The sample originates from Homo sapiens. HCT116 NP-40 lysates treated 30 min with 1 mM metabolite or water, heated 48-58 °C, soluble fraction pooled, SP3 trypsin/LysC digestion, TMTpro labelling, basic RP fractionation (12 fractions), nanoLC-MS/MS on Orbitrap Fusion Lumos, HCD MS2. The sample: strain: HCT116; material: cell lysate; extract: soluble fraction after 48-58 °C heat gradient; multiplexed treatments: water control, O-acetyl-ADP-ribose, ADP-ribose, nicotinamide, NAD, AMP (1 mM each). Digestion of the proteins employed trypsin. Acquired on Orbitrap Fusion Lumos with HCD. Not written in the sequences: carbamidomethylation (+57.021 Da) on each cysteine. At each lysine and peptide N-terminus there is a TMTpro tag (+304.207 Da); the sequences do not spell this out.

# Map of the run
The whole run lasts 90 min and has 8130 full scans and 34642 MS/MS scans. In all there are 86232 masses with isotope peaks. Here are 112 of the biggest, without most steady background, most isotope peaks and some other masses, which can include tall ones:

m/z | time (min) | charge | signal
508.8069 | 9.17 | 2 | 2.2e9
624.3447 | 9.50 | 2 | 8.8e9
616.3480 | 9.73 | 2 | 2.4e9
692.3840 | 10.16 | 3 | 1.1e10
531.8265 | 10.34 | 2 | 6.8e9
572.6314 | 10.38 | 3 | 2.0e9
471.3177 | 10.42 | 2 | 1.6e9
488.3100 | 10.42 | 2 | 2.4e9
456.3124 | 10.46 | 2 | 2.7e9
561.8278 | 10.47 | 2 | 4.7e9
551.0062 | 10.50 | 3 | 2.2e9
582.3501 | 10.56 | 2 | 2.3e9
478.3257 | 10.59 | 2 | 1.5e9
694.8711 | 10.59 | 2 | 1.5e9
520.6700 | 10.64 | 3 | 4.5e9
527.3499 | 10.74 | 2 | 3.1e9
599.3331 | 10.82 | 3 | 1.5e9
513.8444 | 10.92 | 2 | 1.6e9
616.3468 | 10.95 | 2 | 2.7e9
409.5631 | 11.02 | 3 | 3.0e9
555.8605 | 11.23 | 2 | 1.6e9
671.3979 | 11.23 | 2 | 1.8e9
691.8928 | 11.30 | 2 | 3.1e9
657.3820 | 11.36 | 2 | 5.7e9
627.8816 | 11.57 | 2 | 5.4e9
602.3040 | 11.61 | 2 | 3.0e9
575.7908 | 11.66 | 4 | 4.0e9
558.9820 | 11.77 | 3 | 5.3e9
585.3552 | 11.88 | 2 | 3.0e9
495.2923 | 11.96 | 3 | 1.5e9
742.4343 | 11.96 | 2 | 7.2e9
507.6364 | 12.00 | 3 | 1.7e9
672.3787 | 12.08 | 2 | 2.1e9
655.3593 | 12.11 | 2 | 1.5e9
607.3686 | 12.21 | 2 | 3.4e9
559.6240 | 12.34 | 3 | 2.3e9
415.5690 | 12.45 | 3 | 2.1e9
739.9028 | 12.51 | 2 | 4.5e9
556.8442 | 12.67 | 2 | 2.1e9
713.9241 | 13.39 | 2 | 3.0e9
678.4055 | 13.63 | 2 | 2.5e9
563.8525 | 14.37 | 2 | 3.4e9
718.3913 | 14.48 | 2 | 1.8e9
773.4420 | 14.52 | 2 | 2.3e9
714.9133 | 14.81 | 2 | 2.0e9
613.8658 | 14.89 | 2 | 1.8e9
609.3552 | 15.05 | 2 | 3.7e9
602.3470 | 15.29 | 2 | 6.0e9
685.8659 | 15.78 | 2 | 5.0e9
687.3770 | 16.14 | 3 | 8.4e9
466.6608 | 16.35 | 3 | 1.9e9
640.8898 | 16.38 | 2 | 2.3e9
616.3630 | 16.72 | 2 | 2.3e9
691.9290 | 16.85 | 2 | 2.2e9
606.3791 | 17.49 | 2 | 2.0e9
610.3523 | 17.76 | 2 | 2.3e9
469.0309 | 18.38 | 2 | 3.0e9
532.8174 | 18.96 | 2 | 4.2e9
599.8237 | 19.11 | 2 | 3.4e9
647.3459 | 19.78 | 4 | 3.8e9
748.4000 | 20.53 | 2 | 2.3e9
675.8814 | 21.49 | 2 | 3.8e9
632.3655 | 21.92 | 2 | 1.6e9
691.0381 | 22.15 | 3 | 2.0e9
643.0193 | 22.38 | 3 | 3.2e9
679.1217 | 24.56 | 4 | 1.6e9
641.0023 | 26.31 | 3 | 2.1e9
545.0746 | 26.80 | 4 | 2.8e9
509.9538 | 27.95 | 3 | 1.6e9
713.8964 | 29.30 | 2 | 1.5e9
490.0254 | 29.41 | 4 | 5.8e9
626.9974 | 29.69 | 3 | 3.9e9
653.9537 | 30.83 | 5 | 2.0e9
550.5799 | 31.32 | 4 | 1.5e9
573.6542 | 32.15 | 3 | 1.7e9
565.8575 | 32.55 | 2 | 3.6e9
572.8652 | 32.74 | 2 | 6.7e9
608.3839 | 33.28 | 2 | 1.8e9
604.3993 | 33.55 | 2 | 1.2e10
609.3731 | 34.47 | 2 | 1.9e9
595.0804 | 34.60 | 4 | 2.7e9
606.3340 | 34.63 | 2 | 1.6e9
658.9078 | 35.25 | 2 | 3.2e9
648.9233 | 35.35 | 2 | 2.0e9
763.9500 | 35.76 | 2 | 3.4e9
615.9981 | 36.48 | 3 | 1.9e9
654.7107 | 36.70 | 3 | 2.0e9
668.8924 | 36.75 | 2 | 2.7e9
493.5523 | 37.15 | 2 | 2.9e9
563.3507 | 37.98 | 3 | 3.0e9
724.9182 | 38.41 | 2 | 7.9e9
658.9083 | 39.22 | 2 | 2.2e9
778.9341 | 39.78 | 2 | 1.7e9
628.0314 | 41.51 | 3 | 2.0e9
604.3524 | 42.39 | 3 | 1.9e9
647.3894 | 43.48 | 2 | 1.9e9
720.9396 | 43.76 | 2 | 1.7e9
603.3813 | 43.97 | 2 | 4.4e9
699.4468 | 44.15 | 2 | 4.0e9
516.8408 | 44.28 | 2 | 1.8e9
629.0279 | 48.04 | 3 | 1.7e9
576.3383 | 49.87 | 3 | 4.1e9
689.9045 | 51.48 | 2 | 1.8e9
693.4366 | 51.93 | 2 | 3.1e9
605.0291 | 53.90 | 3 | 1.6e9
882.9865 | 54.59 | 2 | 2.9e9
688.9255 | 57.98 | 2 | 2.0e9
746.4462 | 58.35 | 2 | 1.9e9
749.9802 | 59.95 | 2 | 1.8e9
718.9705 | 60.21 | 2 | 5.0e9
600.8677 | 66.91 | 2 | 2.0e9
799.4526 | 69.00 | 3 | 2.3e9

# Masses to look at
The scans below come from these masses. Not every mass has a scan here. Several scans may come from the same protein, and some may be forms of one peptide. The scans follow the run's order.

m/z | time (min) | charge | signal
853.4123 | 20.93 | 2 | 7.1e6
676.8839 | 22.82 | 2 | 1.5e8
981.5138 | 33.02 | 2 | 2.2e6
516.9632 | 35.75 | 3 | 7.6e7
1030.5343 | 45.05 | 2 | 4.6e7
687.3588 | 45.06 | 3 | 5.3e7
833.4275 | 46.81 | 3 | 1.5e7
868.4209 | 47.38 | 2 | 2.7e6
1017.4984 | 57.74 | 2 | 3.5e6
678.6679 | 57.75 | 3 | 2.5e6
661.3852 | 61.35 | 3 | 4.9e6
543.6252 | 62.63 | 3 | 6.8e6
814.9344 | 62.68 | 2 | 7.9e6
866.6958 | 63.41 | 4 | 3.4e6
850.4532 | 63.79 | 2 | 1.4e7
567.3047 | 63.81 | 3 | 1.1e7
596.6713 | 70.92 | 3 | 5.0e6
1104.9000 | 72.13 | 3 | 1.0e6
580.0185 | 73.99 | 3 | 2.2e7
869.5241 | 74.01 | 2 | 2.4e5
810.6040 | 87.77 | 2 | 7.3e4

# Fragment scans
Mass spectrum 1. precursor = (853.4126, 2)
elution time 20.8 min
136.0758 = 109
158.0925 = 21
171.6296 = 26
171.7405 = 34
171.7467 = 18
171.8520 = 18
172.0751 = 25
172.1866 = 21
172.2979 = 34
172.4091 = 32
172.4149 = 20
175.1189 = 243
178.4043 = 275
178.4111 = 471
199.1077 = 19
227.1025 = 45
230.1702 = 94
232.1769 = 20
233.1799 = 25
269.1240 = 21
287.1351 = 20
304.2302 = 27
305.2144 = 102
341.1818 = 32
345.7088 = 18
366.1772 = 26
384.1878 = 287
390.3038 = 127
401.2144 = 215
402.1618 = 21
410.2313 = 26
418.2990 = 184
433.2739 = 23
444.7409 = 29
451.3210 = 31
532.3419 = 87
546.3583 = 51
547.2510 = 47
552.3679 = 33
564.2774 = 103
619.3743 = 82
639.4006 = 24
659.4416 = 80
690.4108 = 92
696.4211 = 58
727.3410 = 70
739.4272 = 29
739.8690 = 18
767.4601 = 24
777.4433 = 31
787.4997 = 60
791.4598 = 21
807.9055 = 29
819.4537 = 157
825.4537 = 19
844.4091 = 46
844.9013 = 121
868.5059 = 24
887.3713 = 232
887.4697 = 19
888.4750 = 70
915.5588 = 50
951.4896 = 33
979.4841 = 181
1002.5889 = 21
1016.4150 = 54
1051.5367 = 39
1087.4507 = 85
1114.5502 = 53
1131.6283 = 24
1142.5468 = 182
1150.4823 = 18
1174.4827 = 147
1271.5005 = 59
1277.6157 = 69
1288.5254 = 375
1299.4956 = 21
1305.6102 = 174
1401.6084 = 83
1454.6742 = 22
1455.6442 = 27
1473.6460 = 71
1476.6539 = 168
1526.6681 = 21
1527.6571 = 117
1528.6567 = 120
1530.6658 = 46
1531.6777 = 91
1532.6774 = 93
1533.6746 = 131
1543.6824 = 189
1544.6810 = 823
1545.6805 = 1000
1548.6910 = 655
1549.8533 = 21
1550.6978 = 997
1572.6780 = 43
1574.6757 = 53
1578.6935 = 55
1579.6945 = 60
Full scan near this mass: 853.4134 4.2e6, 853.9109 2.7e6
Putative IDs:
#1 LNSAECYYPER - confident, 99%
Source protein: Kelch-like ECH-associated protein 1 (KEAP1, Q14145)
Identified fragments: 136.0758 imm Y | 158.0925 y1-17 | 175.1189 y1 | 287.1351 y2-17 | 305.2144 tag ion | 384.1878 y3-17 | 390.3038 a1 | 401.2144 y3 | 402.1618 NSAE internal | 418.2990 b1 | 532.3419 b2 | 547.2510 y4-17 | 564.2774 y4 | 619.3743 b3 | 690.4108 b4 | 727.3410 y5 | 791.4598 a5 | 819.4537 b5 | 844.4091 precursor-18^2 | 844.9013 precursor-17^2 | 887.3713 y6 | 951.4896 a6 | 979.4841 b6 | 1016.4150 y7 | 1087.4507 y8 | 1114.5502 a7 | 1142.5468 b7 | 1174.4827 y9 | 1271.5005 y10-17 | 1277.6157 a8 | 1288.5254 y10 | 1305.6102 b8

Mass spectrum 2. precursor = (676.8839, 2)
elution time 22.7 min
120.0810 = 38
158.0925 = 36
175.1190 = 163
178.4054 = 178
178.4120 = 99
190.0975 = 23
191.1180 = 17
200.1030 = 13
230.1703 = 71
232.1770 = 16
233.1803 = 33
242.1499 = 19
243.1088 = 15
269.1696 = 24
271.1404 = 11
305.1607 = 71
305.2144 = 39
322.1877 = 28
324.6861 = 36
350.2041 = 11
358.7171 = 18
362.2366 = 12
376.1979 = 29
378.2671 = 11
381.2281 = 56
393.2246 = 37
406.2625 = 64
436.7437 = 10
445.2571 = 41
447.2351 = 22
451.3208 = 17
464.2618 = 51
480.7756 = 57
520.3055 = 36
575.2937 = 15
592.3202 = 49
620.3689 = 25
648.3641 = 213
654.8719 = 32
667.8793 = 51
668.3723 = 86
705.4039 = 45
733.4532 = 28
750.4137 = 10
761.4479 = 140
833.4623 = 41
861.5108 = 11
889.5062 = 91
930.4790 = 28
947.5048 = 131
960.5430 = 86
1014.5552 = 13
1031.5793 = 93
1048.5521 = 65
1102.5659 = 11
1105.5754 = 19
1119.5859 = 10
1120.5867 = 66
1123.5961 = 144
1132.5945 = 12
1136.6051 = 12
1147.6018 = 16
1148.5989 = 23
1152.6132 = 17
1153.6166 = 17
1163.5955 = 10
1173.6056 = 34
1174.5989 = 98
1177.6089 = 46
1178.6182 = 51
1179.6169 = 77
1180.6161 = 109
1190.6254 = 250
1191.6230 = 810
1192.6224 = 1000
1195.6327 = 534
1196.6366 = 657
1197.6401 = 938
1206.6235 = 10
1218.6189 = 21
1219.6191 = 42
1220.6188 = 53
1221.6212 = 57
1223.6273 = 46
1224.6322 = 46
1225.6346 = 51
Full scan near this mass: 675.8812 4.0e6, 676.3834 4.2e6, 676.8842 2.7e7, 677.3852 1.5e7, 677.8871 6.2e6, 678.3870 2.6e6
Putative IDs:
#1 TNQIQAAFR - confident, 99%
Source protein: Small ribosomal subunit protein uS2 (RPSA, P08865)
Identified fragments: 120.0810 imm F | 158.0925 y1-17 | 175.1190 y1 | 271.1404 QAA internal | 305.1607 y2-17 | 305.2144 tag ion | 322.1877 y2 | 376.1979 y3-17 | 378.2671 a1 | 393.2246 y3 | 406.2625 b1 | 447.2351 y4-17 | 464.2618 y4 | 520.3055 b2 | 575.2937 y5-17 | 592.3202 y5 | 620.3689 a3 | 648.3641 b3 | 667.8793 precursor-18^2 | 668.3723 precursor-17^2 | 705.4039 y6 | 733.4532 a4 | 761.4479 b4 | 833.4623 y7 | 861.5108 a5 | 889.5062 b5 | 930.4790 y8-17 | 947.5048 y8 | 960.5430 b6 | 1014.5552 b7-17 | 1031.5793 b7

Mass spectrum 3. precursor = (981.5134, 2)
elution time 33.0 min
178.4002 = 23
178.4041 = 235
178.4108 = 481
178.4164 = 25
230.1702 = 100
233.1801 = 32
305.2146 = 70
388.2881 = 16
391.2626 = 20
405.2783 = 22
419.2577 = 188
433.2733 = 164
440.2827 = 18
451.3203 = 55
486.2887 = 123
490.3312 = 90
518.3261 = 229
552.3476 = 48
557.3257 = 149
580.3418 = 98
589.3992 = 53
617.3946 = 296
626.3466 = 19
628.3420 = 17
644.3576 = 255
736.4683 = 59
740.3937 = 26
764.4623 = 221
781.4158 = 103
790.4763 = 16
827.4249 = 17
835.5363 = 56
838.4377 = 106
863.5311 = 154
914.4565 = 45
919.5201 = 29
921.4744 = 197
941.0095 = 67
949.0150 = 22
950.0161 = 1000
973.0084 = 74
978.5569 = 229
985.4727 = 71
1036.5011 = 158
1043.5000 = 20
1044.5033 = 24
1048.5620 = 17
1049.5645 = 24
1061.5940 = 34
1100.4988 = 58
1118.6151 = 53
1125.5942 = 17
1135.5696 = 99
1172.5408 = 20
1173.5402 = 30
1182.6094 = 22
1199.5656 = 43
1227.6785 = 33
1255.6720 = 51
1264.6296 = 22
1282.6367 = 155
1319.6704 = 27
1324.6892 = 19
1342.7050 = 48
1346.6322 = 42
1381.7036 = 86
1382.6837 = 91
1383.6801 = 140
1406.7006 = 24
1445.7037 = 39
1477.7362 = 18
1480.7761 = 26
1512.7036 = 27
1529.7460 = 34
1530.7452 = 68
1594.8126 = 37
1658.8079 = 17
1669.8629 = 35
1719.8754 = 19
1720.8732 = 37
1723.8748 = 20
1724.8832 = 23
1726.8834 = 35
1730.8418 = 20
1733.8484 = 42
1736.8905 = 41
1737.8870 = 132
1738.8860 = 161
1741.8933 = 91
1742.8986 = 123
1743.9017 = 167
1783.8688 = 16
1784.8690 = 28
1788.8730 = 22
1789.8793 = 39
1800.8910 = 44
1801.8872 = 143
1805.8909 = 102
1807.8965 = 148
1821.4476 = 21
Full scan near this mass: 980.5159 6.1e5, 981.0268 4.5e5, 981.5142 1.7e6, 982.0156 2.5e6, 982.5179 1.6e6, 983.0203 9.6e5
Putative IDs:
#1 QFPLEESSCEK - fairly confident, 90%
Source protein: Isoform 2 of F-box only protein 38 (FBXO38, Q6PIJ6-2) (or a close relative)
Identified fragments: 305.2146 tag ion | 405.2783 a1 | 433.2733 b1 | 451.3203 y1 | 552.3476 a2 | 580.3418 b2 | 740.3937 y3 | 790.4763 b4 | 827.4249 y4 | 914.4565 y5 | 919.5201 b5 | 1043.5000 y6 | 1044.5033 y6 M+1 | 1048.5620 b6 | 1172.5408 y7 | 1529.7460 y10

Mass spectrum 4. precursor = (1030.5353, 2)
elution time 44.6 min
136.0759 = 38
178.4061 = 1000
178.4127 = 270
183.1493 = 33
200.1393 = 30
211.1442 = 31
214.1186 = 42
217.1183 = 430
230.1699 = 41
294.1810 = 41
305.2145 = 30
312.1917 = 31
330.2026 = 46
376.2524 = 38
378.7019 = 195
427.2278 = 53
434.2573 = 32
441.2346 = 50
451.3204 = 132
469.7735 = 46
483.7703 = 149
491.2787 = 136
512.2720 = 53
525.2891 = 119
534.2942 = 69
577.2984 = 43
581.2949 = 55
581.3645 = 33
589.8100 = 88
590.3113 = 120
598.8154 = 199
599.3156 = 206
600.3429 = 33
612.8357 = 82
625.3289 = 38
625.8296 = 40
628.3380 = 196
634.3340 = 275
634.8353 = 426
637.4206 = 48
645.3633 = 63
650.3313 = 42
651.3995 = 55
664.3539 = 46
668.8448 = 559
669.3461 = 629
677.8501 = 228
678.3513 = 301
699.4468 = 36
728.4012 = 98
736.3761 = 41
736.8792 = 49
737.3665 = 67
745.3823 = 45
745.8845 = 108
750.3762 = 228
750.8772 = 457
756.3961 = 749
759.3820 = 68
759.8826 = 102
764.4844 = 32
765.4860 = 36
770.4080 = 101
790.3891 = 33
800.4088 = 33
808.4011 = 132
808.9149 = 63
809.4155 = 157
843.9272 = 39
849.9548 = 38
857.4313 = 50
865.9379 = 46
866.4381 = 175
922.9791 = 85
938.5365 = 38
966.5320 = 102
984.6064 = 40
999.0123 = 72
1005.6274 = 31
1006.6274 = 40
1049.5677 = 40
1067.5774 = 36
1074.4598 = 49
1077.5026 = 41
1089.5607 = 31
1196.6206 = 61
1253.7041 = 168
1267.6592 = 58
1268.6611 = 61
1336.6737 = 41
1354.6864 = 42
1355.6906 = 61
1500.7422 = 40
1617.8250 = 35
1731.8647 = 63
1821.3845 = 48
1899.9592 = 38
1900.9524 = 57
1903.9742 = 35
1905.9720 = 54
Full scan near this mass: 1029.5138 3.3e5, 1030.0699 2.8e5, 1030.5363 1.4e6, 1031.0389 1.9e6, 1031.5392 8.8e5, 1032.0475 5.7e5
Putative IDs:
#1 ADHQPLTEASYVNLPT - confident, 99%
Source protein: Small ribosomal subunit protein uS2 (RPSA, P08865) (or a close relative)
Identified fragments: 136.0759 imm Y | 183.1493 PL-28 internal | 211.1442 PL internal | 214.1186 VN internal | 217.1183 y2 | 305.2145 tag ion | 312.1917 y3-18 | 330.2026 y3 | 376.2524 b1 | 441.2346 PLTE internal | 491.2787 b2 | 512.2720 PLTEA internal | 589.8100 b8-18^2 | 590.3113 b8-18^2 M+1 | 598.8154 b8^2 | 599.3156 b8^2 M+1 | 600.3429 a3 | 625.3289 b9-18^2 | 625.8296 b9-18^2 M+1 | 628.3380 b3 | 634.3340 b9^2 | 634.8353 b9^2 M+1 | 668.8448 b10-18^2 | 669.3461 b10-18^2 M+1 | 677.8501 b10^2 | 678.3513 b10^2 M+1 | 728.4012 a4 | 750.3762 b11-18^2 | 756.3961 b4 | 759.3820 b11^2 | 759.8826 b11^2 M+1 | 800.4088 b12-17^2 | 808.9149 b12^2 | 857.4313 b13-17^2 | 865.9379 b13^2 | 938.5365 a6 | 966.5320 b6 | 1049.5677 b7-18 | 1067.5774 b7 | 1077.5026 y10-17 | 1196.6206 b8 | 1267.6592 b9 | 1268.6611 b9 M+1 | 1336.6737 b10-18 | 1354.6864 b10 | 1355.6906 b10 M+1 | 1500.7422 b11-17

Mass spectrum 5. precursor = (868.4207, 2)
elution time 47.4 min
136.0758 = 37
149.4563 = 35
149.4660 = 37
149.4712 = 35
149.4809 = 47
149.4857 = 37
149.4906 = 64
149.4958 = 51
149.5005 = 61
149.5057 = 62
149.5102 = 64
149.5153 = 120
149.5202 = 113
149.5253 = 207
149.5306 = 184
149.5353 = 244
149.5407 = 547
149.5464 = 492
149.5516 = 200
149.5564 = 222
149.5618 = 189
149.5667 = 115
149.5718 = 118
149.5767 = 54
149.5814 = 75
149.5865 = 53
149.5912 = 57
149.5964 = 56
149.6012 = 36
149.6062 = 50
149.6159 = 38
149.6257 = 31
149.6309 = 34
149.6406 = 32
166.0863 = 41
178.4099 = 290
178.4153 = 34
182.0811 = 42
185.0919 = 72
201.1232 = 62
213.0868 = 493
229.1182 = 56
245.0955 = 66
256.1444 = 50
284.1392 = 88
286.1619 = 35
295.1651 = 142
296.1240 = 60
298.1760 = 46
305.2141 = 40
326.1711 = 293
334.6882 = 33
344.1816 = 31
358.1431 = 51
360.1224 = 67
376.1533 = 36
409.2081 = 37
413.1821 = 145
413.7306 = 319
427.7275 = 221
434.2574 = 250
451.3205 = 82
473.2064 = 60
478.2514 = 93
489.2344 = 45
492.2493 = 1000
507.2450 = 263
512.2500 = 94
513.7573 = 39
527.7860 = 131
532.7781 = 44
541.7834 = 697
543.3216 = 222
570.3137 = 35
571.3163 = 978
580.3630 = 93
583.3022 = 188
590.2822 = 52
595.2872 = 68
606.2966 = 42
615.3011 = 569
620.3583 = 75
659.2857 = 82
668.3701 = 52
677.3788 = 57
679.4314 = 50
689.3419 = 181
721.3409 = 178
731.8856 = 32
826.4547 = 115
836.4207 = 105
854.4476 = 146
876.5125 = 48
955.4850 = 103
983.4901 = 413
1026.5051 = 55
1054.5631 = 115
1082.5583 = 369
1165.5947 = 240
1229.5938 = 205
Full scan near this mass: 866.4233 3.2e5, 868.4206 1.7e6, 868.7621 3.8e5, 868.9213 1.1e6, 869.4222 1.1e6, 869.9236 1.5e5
Putative IDs:
#1 EHPWEVM[Oxidation]PDLY - confident, 99%
Source protein: Small ribosomal subunit protein uS2 (RPSA, P08865) (or a close relative)
Identified fragments: 136.0758 imm Y | 182.0811 y1 | 185.0919 PD-28 internal | 201.1232 EV-28 internal | 213.0868 PD internal | 229.1182 EV internal | 245.0955 M[Oxidation]P internal | 256.1444 PW-28 internal | 284.1392 PW internal | 295.1651 y2 | 305.2141 tag ion | 326.1711 PDL internal | 358.1431 EVM[Oxidation]-18 internal | 360.1224 M[Oxidation]PD internal | 376.1533 EVM[Oxidation] internal | 413.1821 PWE internal | 434.2574 b1 | 473.2064 EVM[Oxidation]P internal | 489.2344 y4-18 | 492.2493 b5^2 | 507.2450 y4 | 512.2500 PWEV internal | 532.7781 b6-18^2 | 541.7834 b6^2 | 543.3216 a2 | 571.3163 b2 | 590.2822 y5-64 | 606.2966 b7-18^2 | 615.3011 b7^2 | 659.2857 PWEVM[Oxidation] internal | 668.3701 b3 | 721.3409 b9^2 | 826.4547 a4 | 836.4207 precursor-64^2 | 854.4476 b4 | 983.4901 b5 | 1054.5631 a6 | 1082.5583 b6 | 1165.5947 b7-64 | 1229.5938 b7

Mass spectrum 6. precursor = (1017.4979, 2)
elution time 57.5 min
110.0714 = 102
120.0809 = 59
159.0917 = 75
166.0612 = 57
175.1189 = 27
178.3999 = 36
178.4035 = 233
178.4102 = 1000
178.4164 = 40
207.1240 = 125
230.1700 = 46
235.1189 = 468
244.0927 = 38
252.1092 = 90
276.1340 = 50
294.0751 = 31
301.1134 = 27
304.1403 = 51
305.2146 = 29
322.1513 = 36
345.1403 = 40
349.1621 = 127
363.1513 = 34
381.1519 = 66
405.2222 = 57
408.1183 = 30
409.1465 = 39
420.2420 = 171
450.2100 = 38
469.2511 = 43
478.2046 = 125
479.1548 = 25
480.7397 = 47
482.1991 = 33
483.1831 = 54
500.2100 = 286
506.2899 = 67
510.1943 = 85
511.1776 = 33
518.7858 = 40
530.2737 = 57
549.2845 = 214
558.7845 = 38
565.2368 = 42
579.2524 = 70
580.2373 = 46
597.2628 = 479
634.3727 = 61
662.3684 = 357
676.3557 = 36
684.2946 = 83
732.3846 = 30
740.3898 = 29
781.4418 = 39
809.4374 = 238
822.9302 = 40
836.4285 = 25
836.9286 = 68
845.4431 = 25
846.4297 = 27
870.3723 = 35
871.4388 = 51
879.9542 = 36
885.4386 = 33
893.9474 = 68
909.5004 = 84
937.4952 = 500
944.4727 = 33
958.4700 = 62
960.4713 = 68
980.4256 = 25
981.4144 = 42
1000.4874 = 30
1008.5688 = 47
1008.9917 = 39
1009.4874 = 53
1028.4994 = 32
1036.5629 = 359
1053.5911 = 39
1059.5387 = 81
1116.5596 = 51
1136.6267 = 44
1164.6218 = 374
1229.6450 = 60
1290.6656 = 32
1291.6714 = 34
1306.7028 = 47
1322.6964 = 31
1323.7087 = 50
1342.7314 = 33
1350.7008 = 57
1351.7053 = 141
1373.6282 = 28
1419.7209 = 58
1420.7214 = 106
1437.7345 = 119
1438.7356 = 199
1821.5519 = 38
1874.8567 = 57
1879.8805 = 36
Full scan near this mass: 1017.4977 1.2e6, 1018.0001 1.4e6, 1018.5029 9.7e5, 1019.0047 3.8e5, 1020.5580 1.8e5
Putative IDs:
#1 DEIFQVQWSPHNET - confident, 99%
Source protein: Histone-binding protein RBBP4 (RBBP4, Q09028)
Identified fragments: 110.0714 imm H | 120.0809 imm F | 159.0917 imm W | 207.1240 PH-28 internal | 235.1189 PH internal | 244.0927 NE internal | 252.1092 HN internal | 276.1340 FQ internal | 304.1403 SPH-18 internal | 305.2146 tag ion | 322.1513 SPH internal | 345.1403 y3-18 | 349.1621 PHN internal | 363.1513 y3 | 381.1519 HNE internal | 420.2420 b1 | 478.2046 PHNE internal | 482.1991 y4-18 | 483.1831 y4-17 | 500.2100 y4 | 549.2845 b2 | 579.2524 y5-18 | 580.2373 y5-17 | 597.2628 y5 | 634.3727 a3 | 662.3684 b3 | 684.2946 y6 | 781.4418 a4 | 809.4374 b4 | 836.4285 b11^2 | 870.3723 y7 | 909.5004 a5 | 937.4952 b5 | 980.4256 y8-18 | 981.4144 y8-17 | 1008.5688 a6 | 1008.9917 precursor-17^2 | 1009.4874 precursor-17^2 M+1 | 1036.5629 b6 | 1136.6267 a7 | 1164.6218 b7 | 1350.7008 b8 | 1419.7209 b9-18 | 1437.7345 b9 | 1438.7356 b9 M+1

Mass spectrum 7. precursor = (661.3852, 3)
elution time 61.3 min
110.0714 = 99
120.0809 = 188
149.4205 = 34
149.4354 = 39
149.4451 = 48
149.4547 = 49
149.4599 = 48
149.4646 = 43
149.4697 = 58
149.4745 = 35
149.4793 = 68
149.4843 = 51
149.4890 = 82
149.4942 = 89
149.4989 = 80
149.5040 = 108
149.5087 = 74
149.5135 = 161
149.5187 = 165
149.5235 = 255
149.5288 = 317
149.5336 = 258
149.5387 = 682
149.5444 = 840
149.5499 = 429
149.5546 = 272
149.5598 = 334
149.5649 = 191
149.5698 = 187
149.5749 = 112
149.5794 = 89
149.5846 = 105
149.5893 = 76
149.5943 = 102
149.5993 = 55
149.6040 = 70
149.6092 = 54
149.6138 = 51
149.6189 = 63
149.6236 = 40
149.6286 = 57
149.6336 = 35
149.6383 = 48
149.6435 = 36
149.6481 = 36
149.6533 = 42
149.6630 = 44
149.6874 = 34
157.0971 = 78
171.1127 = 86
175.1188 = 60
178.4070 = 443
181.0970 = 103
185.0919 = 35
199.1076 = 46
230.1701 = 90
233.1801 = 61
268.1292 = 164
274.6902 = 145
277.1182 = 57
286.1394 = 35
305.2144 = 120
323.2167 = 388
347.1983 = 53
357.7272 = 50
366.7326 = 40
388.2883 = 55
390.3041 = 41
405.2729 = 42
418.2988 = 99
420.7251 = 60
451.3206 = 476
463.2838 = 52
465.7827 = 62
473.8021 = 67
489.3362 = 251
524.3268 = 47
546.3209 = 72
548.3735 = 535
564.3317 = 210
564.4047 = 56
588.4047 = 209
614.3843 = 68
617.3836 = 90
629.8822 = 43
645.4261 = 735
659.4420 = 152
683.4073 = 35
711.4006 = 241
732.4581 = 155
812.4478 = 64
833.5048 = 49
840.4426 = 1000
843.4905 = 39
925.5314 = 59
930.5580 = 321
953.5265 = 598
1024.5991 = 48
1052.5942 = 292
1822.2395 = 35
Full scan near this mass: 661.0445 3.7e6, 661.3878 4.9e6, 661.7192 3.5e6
Putative IDs:
#1 GTTFELVPTSPPK - confident, 99%
Source protein: Neogenin (NEO1, Q92859)
Identified fragments: 120.0809 imm F | 268.1292 PTS-18 internal | 274.6902 y2^2 | 286.1394 PTS internal | 305.2144 tag ion | 323.2167 y3^2 | 357.7272 y4-18^2 | 366.7326 y4^2 | 451.3206 y1 | 463.2838 b2 | 465.7827 y6^2 | 546.3209 b3-18 | 548.3735 y2 | 564.3317 b3 | 645.4261 y3 | 683.4073 a4 | 711.4006 b4 | 732.4581 y4 | 812.4478 a5 | 833.5048 y5 | 840.4426 b5 | 925.5314 a6 | 930.5580 y6 | 953.5265 b6 | 1024.5991 a7 | 1052.5942 b7

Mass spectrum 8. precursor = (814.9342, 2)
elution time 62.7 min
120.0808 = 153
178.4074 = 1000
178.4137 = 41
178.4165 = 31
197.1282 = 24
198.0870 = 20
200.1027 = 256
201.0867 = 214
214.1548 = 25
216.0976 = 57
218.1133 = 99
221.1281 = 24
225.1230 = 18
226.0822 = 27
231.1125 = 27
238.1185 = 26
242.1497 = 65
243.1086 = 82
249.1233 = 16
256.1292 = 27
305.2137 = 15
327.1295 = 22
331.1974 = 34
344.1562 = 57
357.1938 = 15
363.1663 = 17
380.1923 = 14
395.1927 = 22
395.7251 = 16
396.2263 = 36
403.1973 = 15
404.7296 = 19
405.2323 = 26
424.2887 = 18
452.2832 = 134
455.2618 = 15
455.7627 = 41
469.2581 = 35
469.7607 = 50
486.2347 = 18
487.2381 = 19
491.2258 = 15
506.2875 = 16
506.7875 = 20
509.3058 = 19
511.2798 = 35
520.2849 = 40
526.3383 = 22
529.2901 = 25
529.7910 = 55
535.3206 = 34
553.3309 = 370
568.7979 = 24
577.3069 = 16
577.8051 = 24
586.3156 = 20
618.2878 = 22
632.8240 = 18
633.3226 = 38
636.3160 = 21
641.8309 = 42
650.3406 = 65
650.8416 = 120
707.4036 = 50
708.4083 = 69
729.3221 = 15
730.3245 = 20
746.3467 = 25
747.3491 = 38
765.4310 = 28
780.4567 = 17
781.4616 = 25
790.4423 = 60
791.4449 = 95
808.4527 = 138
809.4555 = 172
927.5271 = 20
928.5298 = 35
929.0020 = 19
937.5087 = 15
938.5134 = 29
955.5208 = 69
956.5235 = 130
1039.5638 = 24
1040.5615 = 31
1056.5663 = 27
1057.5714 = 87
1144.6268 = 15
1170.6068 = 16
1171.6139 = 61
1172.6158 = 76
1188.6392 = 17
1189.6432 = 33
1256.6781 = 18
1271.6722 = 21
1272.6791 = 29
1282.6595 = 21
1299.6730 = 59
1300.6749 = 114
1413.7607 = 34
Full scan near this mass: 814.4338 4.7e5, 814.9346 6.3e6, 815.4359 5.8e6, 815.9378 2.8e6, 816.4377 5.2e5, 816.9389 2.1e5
Putative IDs:
#1 FTPGTFTNQIQA - confident, 99%
Source protein: Small ribosomal subunit protein uS2 (RPSA, P08865) (or a close relative)
Identified fragments: 120.0808 imm F | 200.1027 y2-18 | 201.0867 y2-17 | 218.1133 y2 | 238.1185 TPG-18 internal | 256.1292 TPG internal | 305.2137 tag ion | 331.1974 y3 | 344.1562 TNQ internal | 363.1663 FTN internal | 403.1973 PGTF internal | 424.2887 a1 | 452.2832 b1 | 491.2258 FTNQ internal | 535.3206 b2-18 | 553.3309 b2 | 618.2878 PGTFTN internal | 707.4036 b4 | 780.4567 a5 | 790.4423 b5-18 | 808.4527 b5 | 927.5271 a6 | 937.5087 b6-18 | 955.5208 b6 | 1056.5663 b7 | 1170.6068 b8

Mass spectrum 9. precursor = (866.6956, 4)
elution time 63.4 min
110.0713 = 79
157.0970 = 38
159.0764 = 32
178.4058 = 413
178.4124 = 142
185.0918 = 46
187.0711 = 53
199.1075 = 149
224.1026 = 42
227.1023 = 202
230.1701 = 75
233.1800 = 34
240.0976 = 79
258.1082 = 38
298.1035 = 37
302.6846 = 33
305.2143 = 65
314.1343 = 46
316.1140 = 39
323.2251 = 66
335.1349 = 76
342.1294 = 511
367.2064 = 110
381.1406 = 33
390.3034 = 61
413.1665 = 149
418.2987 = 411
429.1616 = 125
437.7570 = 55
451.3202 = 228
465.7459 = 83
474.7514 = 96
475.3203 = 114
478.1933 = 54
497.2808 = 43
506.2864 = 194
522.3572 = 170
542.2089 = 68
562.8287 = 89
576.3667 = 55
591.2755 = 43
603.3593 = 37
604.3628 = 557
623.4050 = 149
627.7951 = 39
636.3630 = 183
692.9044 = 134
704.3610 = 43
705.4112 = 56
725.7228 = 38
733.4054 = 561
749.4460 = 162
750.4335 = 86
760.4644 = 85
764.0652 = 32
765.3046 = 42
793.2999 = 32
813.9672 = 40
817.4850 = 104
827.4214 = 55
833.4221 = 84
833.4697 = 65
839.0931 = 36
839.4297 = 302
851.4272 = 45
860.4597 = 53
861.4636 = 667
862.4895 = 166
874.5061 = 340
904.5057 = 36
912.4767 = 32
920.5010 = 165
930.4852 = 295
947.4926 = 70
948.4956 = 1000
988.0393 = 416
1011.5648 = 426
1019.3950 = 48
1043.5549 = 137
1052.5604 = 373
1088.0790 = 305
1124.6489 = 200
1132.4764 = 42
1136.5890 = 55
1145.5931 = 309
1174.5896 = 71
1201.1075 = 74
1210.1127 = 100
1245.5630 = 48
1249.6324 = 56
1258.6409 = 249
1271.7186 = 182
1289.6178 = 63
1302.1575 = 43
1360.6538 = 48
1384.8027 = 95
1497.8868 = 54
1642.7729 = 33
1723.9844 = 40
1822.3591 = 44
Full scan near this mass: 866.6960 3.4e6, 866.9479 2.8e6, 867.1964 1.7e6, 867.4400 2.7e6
Putative IDs:
#1 IGEEQSPEDAED[Dehydrated]GPPELLFIHGGHTAK - leaning, 80%
#2 IGEEQSPEDAE[Dehydrated]DGPPELLFIHGGHTAK - doubtful, 5%
The doubt is over which residue is modified.
Source protein: Histone-binding protein RBBP4 (RBBP4, Q09028)
Identified fragments for the first candidate: 110.0713 imm H | 157.0970 SP-28 internal | 159.0764 GE-28 internal | 185.0918 SP internal | 187.0711 GE internal | 199.1075 PE-28 internal | 227.1023 PE internal | 240.0976 EQ-18 internal | 258.1082 EQ internal | 298.1035 AED[Dehydrated] internal | 305.2143 tag ion | 314.1343 SPE internal | 316.1140 GEE internal | 342.1294 PED internal | 381.1406 ED[Dehydrated]GP internal | 390.3034 a1 | 413.1665 PEDA internal | 418.2987 b1 | 429.1616 SPED internal | 437.7570 y6^2 | 451.3202 y1 | 475.3203 b2 | 497.2808 y7-18^2 | 506.2864 y7^2 | 522.3572 y2 | 542.2089 PEDAE internal | 562.8287 y8^2 | 576.3667 a3 | 604.3628 b3 | 623.4050 y3 | 636.3630 y9^2 | 692.9044 y10^2 | 705.4112 a4 | 725.7228 y18^3 | 733.4054 b4 | 749.4460 y11^2 | 760.4644 y4 | 764.0652 y19^3 | 813.9672 y12^2 | 817.4850 y5 | 833.4697 a5 | 839.4297 y21^3 | 861.4636 b5 | 862.4895 y13^2 | 874.5061 y6 | 920.5010 a6 | 930.4852 b6-18 | 948.4956 b6 | 988.0393 y16^2 | 1011.5648 y7 | 1043.5549 y17-18^2 | 1052.5604 y17^2 | 1088.0790 y18^2 | 1124.6489 y8 | 1136.5890 y19-18^2 | 1145.5931 y19^2 | 1174.5896 b8 | 1201.1075 y20-18^2 | 1210.1127 y20^2 | 1249.6324 y21-18^2 | 1258.6409 y21^2 | 1271.7186 y9 | 1289.6178 b9 | 1302.1575 y22^2 | 1360.6538 b10 | 1384.8027 y10 | 1497.8868 y11 | 1723.9844 y13

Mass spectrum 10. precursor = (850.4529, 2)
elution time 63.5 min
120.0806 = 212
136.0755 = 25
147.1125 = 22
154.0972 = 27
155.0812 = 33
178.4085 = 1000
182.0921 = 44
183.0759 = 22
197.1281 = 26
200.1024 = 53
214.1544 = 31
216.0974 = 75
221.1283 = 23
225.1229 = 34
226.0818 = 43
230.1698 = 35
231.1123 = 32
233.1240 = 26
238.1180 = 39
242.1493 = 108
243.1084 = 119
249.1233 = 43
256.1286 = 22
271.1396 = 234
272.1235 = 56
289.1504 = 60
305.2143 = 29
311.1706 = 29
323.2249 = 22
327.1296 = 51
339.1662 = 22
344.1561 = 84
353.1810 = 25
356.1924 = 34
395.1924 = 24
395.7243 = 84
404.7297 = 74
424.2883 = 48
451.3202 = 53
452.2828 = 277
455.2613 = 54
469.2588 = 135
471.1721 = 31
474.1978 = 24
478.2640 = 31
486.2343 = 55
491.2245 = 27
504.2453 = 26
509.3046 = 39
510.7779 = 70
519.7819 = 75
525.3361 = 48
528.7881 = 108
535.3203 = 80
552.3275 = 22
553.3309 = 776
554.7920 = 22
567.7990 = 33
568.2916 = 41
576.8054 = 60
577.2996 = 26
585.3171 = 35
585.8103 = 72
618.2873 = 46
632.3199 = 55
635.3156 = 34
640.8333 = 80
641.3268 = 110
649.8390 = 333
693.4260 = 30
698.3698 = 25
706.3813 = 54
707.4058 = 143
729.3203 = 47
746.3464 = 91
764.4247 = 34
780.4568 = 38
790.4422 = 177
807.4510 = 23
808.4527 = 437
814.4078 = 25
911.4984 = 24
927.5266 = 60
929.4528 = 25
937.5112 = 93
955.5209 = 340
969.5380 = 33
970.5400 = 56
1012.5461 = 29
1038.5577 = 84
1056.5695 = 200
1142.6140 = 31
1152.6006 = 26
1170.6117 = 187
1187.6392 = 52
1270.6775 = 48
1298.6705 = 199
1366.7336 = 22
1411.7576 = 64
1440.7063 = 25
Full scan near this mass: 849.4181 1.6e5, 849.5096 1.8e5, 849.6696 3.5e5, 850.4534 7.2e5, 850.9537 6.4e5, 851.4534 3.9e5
Against scan 8, the neutral mass is about 71.04 Da heavier. Recurring here: that scan's b1, b2, b4, b5, b6, b7 and b8. Shifted by that mass: scan 8's y2 to 289.1504 (y3 here).
Putative IDs:
#1 FTPGTFTNQIQAA - confident, 99%
Source protein: Small ribosomal subunit protein uS2 (RPSA, P08865) (or a close relative)
Identified fragments: 120.0806 imm F | 155.0812 PG internal | 200.1024 QA internal | 214.1544 QI-28 internal | 216.0974 TN internal | 221.1283 TF-28 internal | 231.1123 TF-18 internal | 238.1180 TPG-18 internal | 242.1493 QI internal | 243.1084 NQ internal | 249.1233 TF internal | 256.1286 TPG internal | 271.1396 y3-18 | 272.1235 y3-17 | 289.1504 y3 | 305.2143 tag ion | 344.1561 TNQ internal | 356.1924 NQI internal | 424.2883 a1 | 452.2828 b1 | 491.2245 FTNQ internal | 504.2453 PGTFT internal | 525.3361 a2 | 535.3203 b2-18 | 553.3309 b2 | 618.2873 PGTFTN internal | 707.4058 b4 | 780.4568 a5 | 790.4422 b5-18 | 808.4527 b5 | 927.5266 a6 | 937.5112 b6-18 | 955.5209 b6 | 1038.5577 b7-18 | 1056.5695 b7 | 1142.6140 a8 | 1152.6006 b8-18 | 1170.6117 b8 | 1270.6775 a9 | 1298.6705 b9 | 1411.7576 b10

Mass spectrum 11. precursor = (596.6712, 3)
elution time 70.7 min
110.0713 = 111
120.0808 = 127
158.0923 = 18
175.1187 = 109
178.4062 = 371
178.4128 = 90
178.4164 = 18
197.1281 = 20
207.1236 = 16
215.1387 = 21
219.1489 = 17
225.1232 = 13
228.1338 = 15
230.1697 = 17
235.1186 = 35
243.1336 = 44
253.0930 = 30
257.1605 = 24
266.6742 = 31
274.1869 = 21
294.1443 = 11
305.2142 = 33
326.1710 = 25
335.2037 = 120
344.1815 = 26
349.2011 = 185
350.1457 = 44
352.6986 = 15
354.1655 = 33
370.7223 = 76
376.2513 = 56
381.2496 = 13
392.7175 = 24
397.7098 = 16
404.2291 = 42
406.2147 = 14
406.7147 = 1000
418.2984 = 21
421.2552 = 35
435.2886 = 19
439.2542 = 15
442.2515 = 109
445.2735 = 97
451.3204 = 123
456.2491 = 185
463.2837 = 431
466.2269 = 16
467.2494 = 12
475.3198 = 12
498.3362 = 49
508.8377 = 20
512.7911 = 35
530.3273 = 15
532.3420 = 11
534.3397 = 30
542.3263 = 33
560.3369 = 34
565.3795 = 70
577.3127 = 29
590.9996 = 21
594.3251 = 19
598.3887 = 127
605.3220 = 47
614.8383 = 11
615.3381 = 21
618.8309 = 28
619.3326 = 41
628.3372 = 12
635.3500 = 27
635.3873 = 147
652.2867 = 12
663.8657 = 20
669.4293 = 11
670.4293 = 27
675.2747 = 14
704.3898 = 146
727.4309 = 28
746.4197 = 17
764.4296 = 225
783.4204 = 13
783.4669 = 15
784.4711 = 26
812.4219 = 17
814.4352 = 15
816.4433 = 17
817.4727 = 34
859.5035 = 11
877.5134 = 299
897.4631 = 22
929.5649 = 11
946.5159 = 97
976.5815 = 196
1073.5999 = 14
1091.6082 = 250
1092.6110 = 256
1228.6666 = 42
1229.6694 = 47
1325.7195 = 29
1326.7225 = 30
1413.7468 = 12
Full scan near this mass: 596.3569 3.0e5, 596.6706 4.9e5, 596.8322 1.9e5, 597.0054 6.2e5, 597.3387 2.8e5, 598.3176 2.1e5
Putative IDs:
#1 ASPHDVLETIFVR - confident, 99%
Source protein: Autophagy-related protein 13 (ATG13, O75143)
Identified fragments: 110.0713 imm H | 120.0808 imm F | 158.0923 y1-17 | 175.1187 y1 | 197.1281 TI-18 internal | 207.1236 PH-28 internal | 215.1387 TI internal | 225.1232 LE-18 internal | 235.1186 PH internal | 243.1336 LE internal | 253.0930 HD internal | 257.1605 y2-17 | 274.1869 y2 | 305.2142 tag ion | 326.1710 LET-18 internal | 344.1815 LET internal | 349.2011 b4^2 | 350.1457 PHD internal | 376.2513 b1 | 397.7098 b5-18^2 | 404.2291 y3-17 | 406.7147 b5^2 | 421.2552 y3 | 435.2886 a2 | 445.2735 b2-18 | 456.2491 b6^2 | 463.2837 b2 | 512.7911 b7^2 | 532.3420 a3 | 534.3397 y4 | 542.3263 b3-18 | 560.3369 b3 | 577.3127 b8^2 | 590.9996 precursor-17^3 | 614.8383 y10^2 | 618.8309 b9-18^2 | 619.3326 b9-18^2 M+1 | 635.3873 y5 | 746.4197 y6-18 | 764.4296 y6 | 812.4219 b5 | 859.5035 y7-18 | 877.5134 y7 | 976.5815 y8 | 1073.5999 y9-18 | 1091.6082 y9 | 1092.6110 y9 M+1 | 1228.6666 y10 | 1229.6694 y10 M+1 | 1325.7195 y11 | 1326.7225 y11 M+1

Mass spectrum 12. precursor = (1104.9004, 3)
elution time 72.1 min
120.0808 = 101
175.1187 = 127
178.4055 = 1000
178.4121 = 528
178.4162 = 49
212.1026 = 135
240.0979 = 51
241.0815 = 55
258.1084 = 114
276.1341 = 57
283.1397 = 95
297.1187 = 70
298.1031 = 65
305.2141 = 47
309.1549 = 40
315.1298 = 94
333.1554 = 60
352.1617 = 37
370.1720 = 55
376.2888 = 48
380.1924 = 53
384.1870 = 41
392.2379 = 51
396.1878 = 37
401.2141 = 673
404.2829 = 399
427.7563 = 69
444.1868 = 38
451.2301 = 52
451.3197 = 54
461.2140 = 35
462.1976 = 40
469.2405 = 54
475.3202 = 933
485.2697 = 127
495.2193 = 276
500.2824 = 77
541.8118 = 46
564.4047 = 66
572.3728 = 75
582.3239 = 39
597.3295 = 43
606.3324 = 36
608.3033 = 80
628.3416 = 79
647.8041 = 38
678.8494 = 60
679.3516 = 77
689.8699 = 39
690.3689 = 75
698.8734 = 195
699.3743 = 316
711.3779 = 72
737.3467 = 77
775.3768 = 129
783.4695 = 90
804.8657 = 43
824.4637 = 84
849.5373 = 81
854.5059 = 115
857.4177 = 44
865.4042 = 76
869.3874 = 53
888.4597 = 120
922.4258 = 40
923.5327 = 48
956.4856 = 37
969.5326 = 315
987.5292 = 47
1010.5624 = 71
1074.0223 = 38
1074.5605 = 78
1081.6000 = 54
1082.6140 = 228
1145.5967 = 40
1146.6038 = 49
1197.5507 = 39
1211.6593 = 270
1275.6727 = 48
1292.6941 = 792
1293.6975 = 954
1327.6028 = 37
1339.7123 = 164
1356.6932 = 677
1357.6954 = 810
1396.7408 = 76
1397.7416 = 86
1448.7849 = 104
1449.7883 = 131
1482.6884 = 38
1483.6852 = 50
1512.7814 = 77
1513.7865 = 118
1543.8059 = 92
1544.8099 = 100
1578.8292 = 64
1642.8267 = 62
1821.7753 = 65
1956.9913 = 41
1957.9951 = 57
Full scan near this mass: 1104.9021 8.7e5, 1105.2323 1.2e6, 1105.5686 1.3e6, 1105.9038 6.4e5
Putative IDs:
#1 VAPPNADLEQGFQEGVPNASVIM[Oxidation]QVPER - confident, 99%
Source protein: Mitochondrial fission factor (MFF, Q9GZY8)
Identified fragments: 120.0808 imm F | 175.1187 y1 | 283.1397 PNA internal | 297.1187 EQG-18 internal | 305.2141 tag ion | 309.1549 PPN internal | 315.1298 EQG internal | 333.1554 QGF internal | 370.1720 PNAS internal | 376.2888 a1 | 380.1924 APPN internal | 384.1870 y3-17 | 401.2141 y3 | 404.2829 b1 | 461.2140 QGFQ internal | 462.1976 EQGF internal | 469.2405 PNASV internal | 475.3202 b2 | 495.2193 PPNAD internal | 500.2824 y4 | 572.3728 b3 | 582.3239 PNASVI internal | 608.3033 PPNADL internal | 628.3416 y5 | 678.8494 y12^2 | 679.3516 y12^2 M+1 | 711.3779 y6-64 | 775.3768 y6 | 783.4695 b5 | 824.4637 y7-64 | 854.5059 b6 | 888.4597 y7 | 923.5327 y8-64 | 969.5326 b7 | 987.5292 y8 | 1010.5624 y9-64 | 1074.5605 y9 | 1081.6000 y10-64 | 1082.6140 b8 | 1145.5967 y10 | 1146.6038 y10 M+1 | 1211.6593 b9 | 1292.6941 y12-64 | 1293.6975 y12-64 M+1 | 1339.7123 b10 | 1356.6932 y12 | 1357.6954 y12 M+1 | 1396.7408 b11 | 1397.7416 b11 M+1 | 1448.7849 y14-64 | 1449.7883 y14-64 M+1 | 1512.7814 y14 | 1513.7865 y14 M+1 | 1543.8059 b12 | 1544.8099 b12 M+1 | 1956.9913 b16 | 1957.9951 b16 M+1

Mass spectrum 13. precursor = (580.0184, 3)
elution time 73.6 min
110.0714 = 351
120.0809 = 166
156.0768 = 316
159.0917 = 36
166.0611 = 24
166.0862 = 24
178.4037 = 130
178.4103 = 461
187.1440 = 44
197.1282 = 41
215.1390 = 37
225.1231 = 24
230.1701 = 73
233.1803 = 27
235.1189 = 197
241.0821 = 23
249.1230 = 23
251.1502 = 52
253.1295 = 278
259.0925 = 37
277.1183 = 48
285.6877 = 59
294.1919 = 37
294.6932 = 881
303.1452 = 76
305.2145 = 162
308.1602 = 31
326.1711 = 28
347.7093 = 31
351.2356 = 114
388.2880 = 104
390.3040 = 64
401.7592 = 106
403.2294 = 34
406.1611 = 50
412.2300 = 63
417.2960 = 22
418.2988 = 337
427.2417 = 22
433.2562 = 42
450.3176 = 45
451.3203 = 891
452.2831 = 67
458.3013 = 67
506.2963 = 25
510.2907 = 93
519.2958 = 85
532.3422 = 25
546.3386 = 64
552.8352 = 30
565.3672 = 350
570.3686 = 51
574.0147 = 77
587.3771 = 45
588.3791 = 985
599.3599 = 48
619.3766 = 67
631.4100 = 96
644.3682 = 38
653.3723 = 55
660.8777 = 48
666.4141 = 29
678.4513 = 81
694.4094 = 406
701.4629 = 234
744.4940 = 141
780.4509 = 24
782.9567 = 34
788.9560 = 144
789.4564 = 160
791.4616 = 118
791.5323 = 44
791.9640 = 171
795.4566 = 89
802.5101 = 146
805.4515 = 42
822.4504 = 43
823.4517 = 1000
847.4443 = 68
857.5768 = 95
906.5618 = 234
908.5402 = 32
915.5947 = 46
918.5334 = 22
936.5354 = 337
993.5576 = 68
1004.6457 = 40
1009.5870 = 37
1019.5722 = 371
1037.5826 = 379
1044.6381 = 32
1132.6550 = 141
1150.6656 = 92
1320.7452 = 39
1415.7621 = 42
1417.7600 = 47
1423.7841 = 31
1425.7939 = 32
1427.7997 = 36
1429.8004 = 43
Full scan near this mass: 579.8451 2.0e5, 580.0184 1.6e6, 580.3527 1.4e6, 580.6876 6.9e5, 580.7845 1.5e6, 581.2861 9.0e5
Putative IDs:
#1 IFEELTLHK - confident, 99%
Source protein: Kelch-like ECH-associated protein 1 (KEAP1, Q14145)
Identified fragments: 110.0714 imm H | 120.0809 imm F | 187.1440 LT-28 internal | 197.1282 LT-18 internal | 215.1390 LT internal | 241.0821 EE-18 internal | 249.1230 FE-28 internal | 251.1502 LH internal | 259.0925 EE internal | 277.1183 FE internal | 294.6932 y2^2 | 305.2145 tag ion | 351.2356 y3^2 | 390.3040 a1 | 401.7592 y4^2 | 406.1611 FEE internal | 418.2988 b1 | 451.3203 y1 | 458.3013 y5^2 | 565.3672 b2 | 570.3686 y2-18 | 574.0147 precursor-18^3 | 588.3791 y2 | 644.3682 b8^2 | 660.8777 y8^2 | 666.4141 a3 | 694.4094 b3 | 701.4629 y3 | 795.4566 a4 | 802.5101 y4 | 823.4517 b4 | 908.5402 a5 | 915.5947 y5 | 918.5334 b5-18 | 936.5354 b5 | 1009.5870 a6 | 1019.5722 b6-18 | 1037.5826 b6 | 1044.6381 y6 | 1132.6550 b7-18 | 1150.6656 b7 | 1320.7452 y8

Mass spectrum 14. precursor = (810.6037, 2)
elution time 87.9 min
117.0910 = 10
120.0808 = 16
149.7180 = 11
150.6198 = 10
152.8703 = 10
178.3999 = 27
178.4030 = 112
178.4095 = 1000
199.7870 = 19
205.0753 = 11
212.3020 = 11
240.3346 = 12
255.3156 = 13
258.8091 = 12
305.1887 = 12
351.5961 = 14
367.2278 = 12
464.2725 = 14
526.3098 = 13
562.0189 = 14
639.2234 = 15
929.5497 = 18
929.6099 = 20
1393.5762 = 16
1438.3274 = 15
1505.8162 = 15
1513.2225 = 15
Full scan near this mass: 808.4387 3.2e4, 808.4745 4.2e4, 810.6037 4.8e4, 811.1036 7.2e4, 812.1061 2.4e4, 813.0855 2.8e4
Putative IDs: not identified

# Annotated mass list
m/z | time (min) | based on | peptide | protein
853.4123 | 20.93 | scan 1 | LNSAECYYPER | KEAP1
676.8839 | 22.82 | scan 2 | TNQIQAAFR | RPSA
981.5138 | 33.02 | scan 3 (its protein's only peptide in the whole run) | QFPLEESSCEK | FBXO38 (or a close relative) (rests on one peptide)
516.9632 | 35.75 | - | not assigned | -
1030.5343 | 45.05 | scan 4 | ADHQPLTEASYVNLPT | RPSA (or a close relative)
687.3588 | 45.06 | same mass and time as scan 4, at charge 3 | ADHQPLTEASYVNLPT | RPSA (or a close relative)
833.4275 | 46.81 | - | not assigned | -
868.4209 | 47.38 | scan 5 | EHPWEVM[Oxidation]PDLY | RPSA (or a close relative)
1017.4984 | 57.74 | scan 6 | DEIFQVQWSPHNET | RBBP4
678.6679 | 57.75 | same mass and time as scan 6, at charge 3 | DEIFQVQWSPHNET | RBBP4
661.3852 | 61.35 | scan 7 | GTTFELVPTSPPK | NEO1
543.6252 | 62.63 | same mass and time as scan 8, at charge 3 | FTPGTFTNQIQA | RPSA (or a close relative)
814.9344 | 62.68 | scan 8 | FTPGTFTNQIQA | RPSA (or a close relative)
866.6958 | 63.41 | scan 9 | IGEEQSPEDAED[Dehydrated]GPPELLFIHGGHTAK (site uncertain) | RBBP4
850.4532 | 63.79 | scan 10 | FTPGTFTNQIQAA | RPSA (or a close relative)
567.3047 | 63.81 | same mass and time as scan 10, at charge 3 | FTPGTFTNQIQAA | RPSA (or a close relative)
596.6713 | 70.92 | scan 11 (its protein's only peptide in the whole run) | ASPHDVLETIFVR | ATG13 (rests on one peptide)
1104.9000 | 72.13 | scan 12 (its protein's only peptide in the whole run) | VAPPNADLEQGFQEGVPNASVIM[Oxidation]QVPER | MFF (rests on one peptide)
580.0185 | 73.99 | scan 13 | IFEELTLHK | KEAP1
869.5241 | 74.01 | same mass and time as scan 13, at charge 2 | IFEELTLHK | KEAP1
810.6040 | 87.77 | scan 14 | not assigned | -

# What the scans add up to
- Scans 1 and 13: 2 peptides of Kelch-like ECH-associated protein 1 (KEAP1, Q14145). These scans cover residues 304-312 and 484-494 of its 624 residues.
- Scans 2, 4, 5, 8 and 10: 5 peptides of Small ribosomal subunit protein uS2 (RPSA, P08865). These scans cover residues 103-117, 129-144 and 192-202 of its 295 residues. 4 of the peptides could also come from a close relative.
- Scans 6 and 9: 2 peptides of Histone-binding protein RBBP4 (RBBP4, Q09028). These scans cover residues 318-331 and 350-376 of its 425 residues.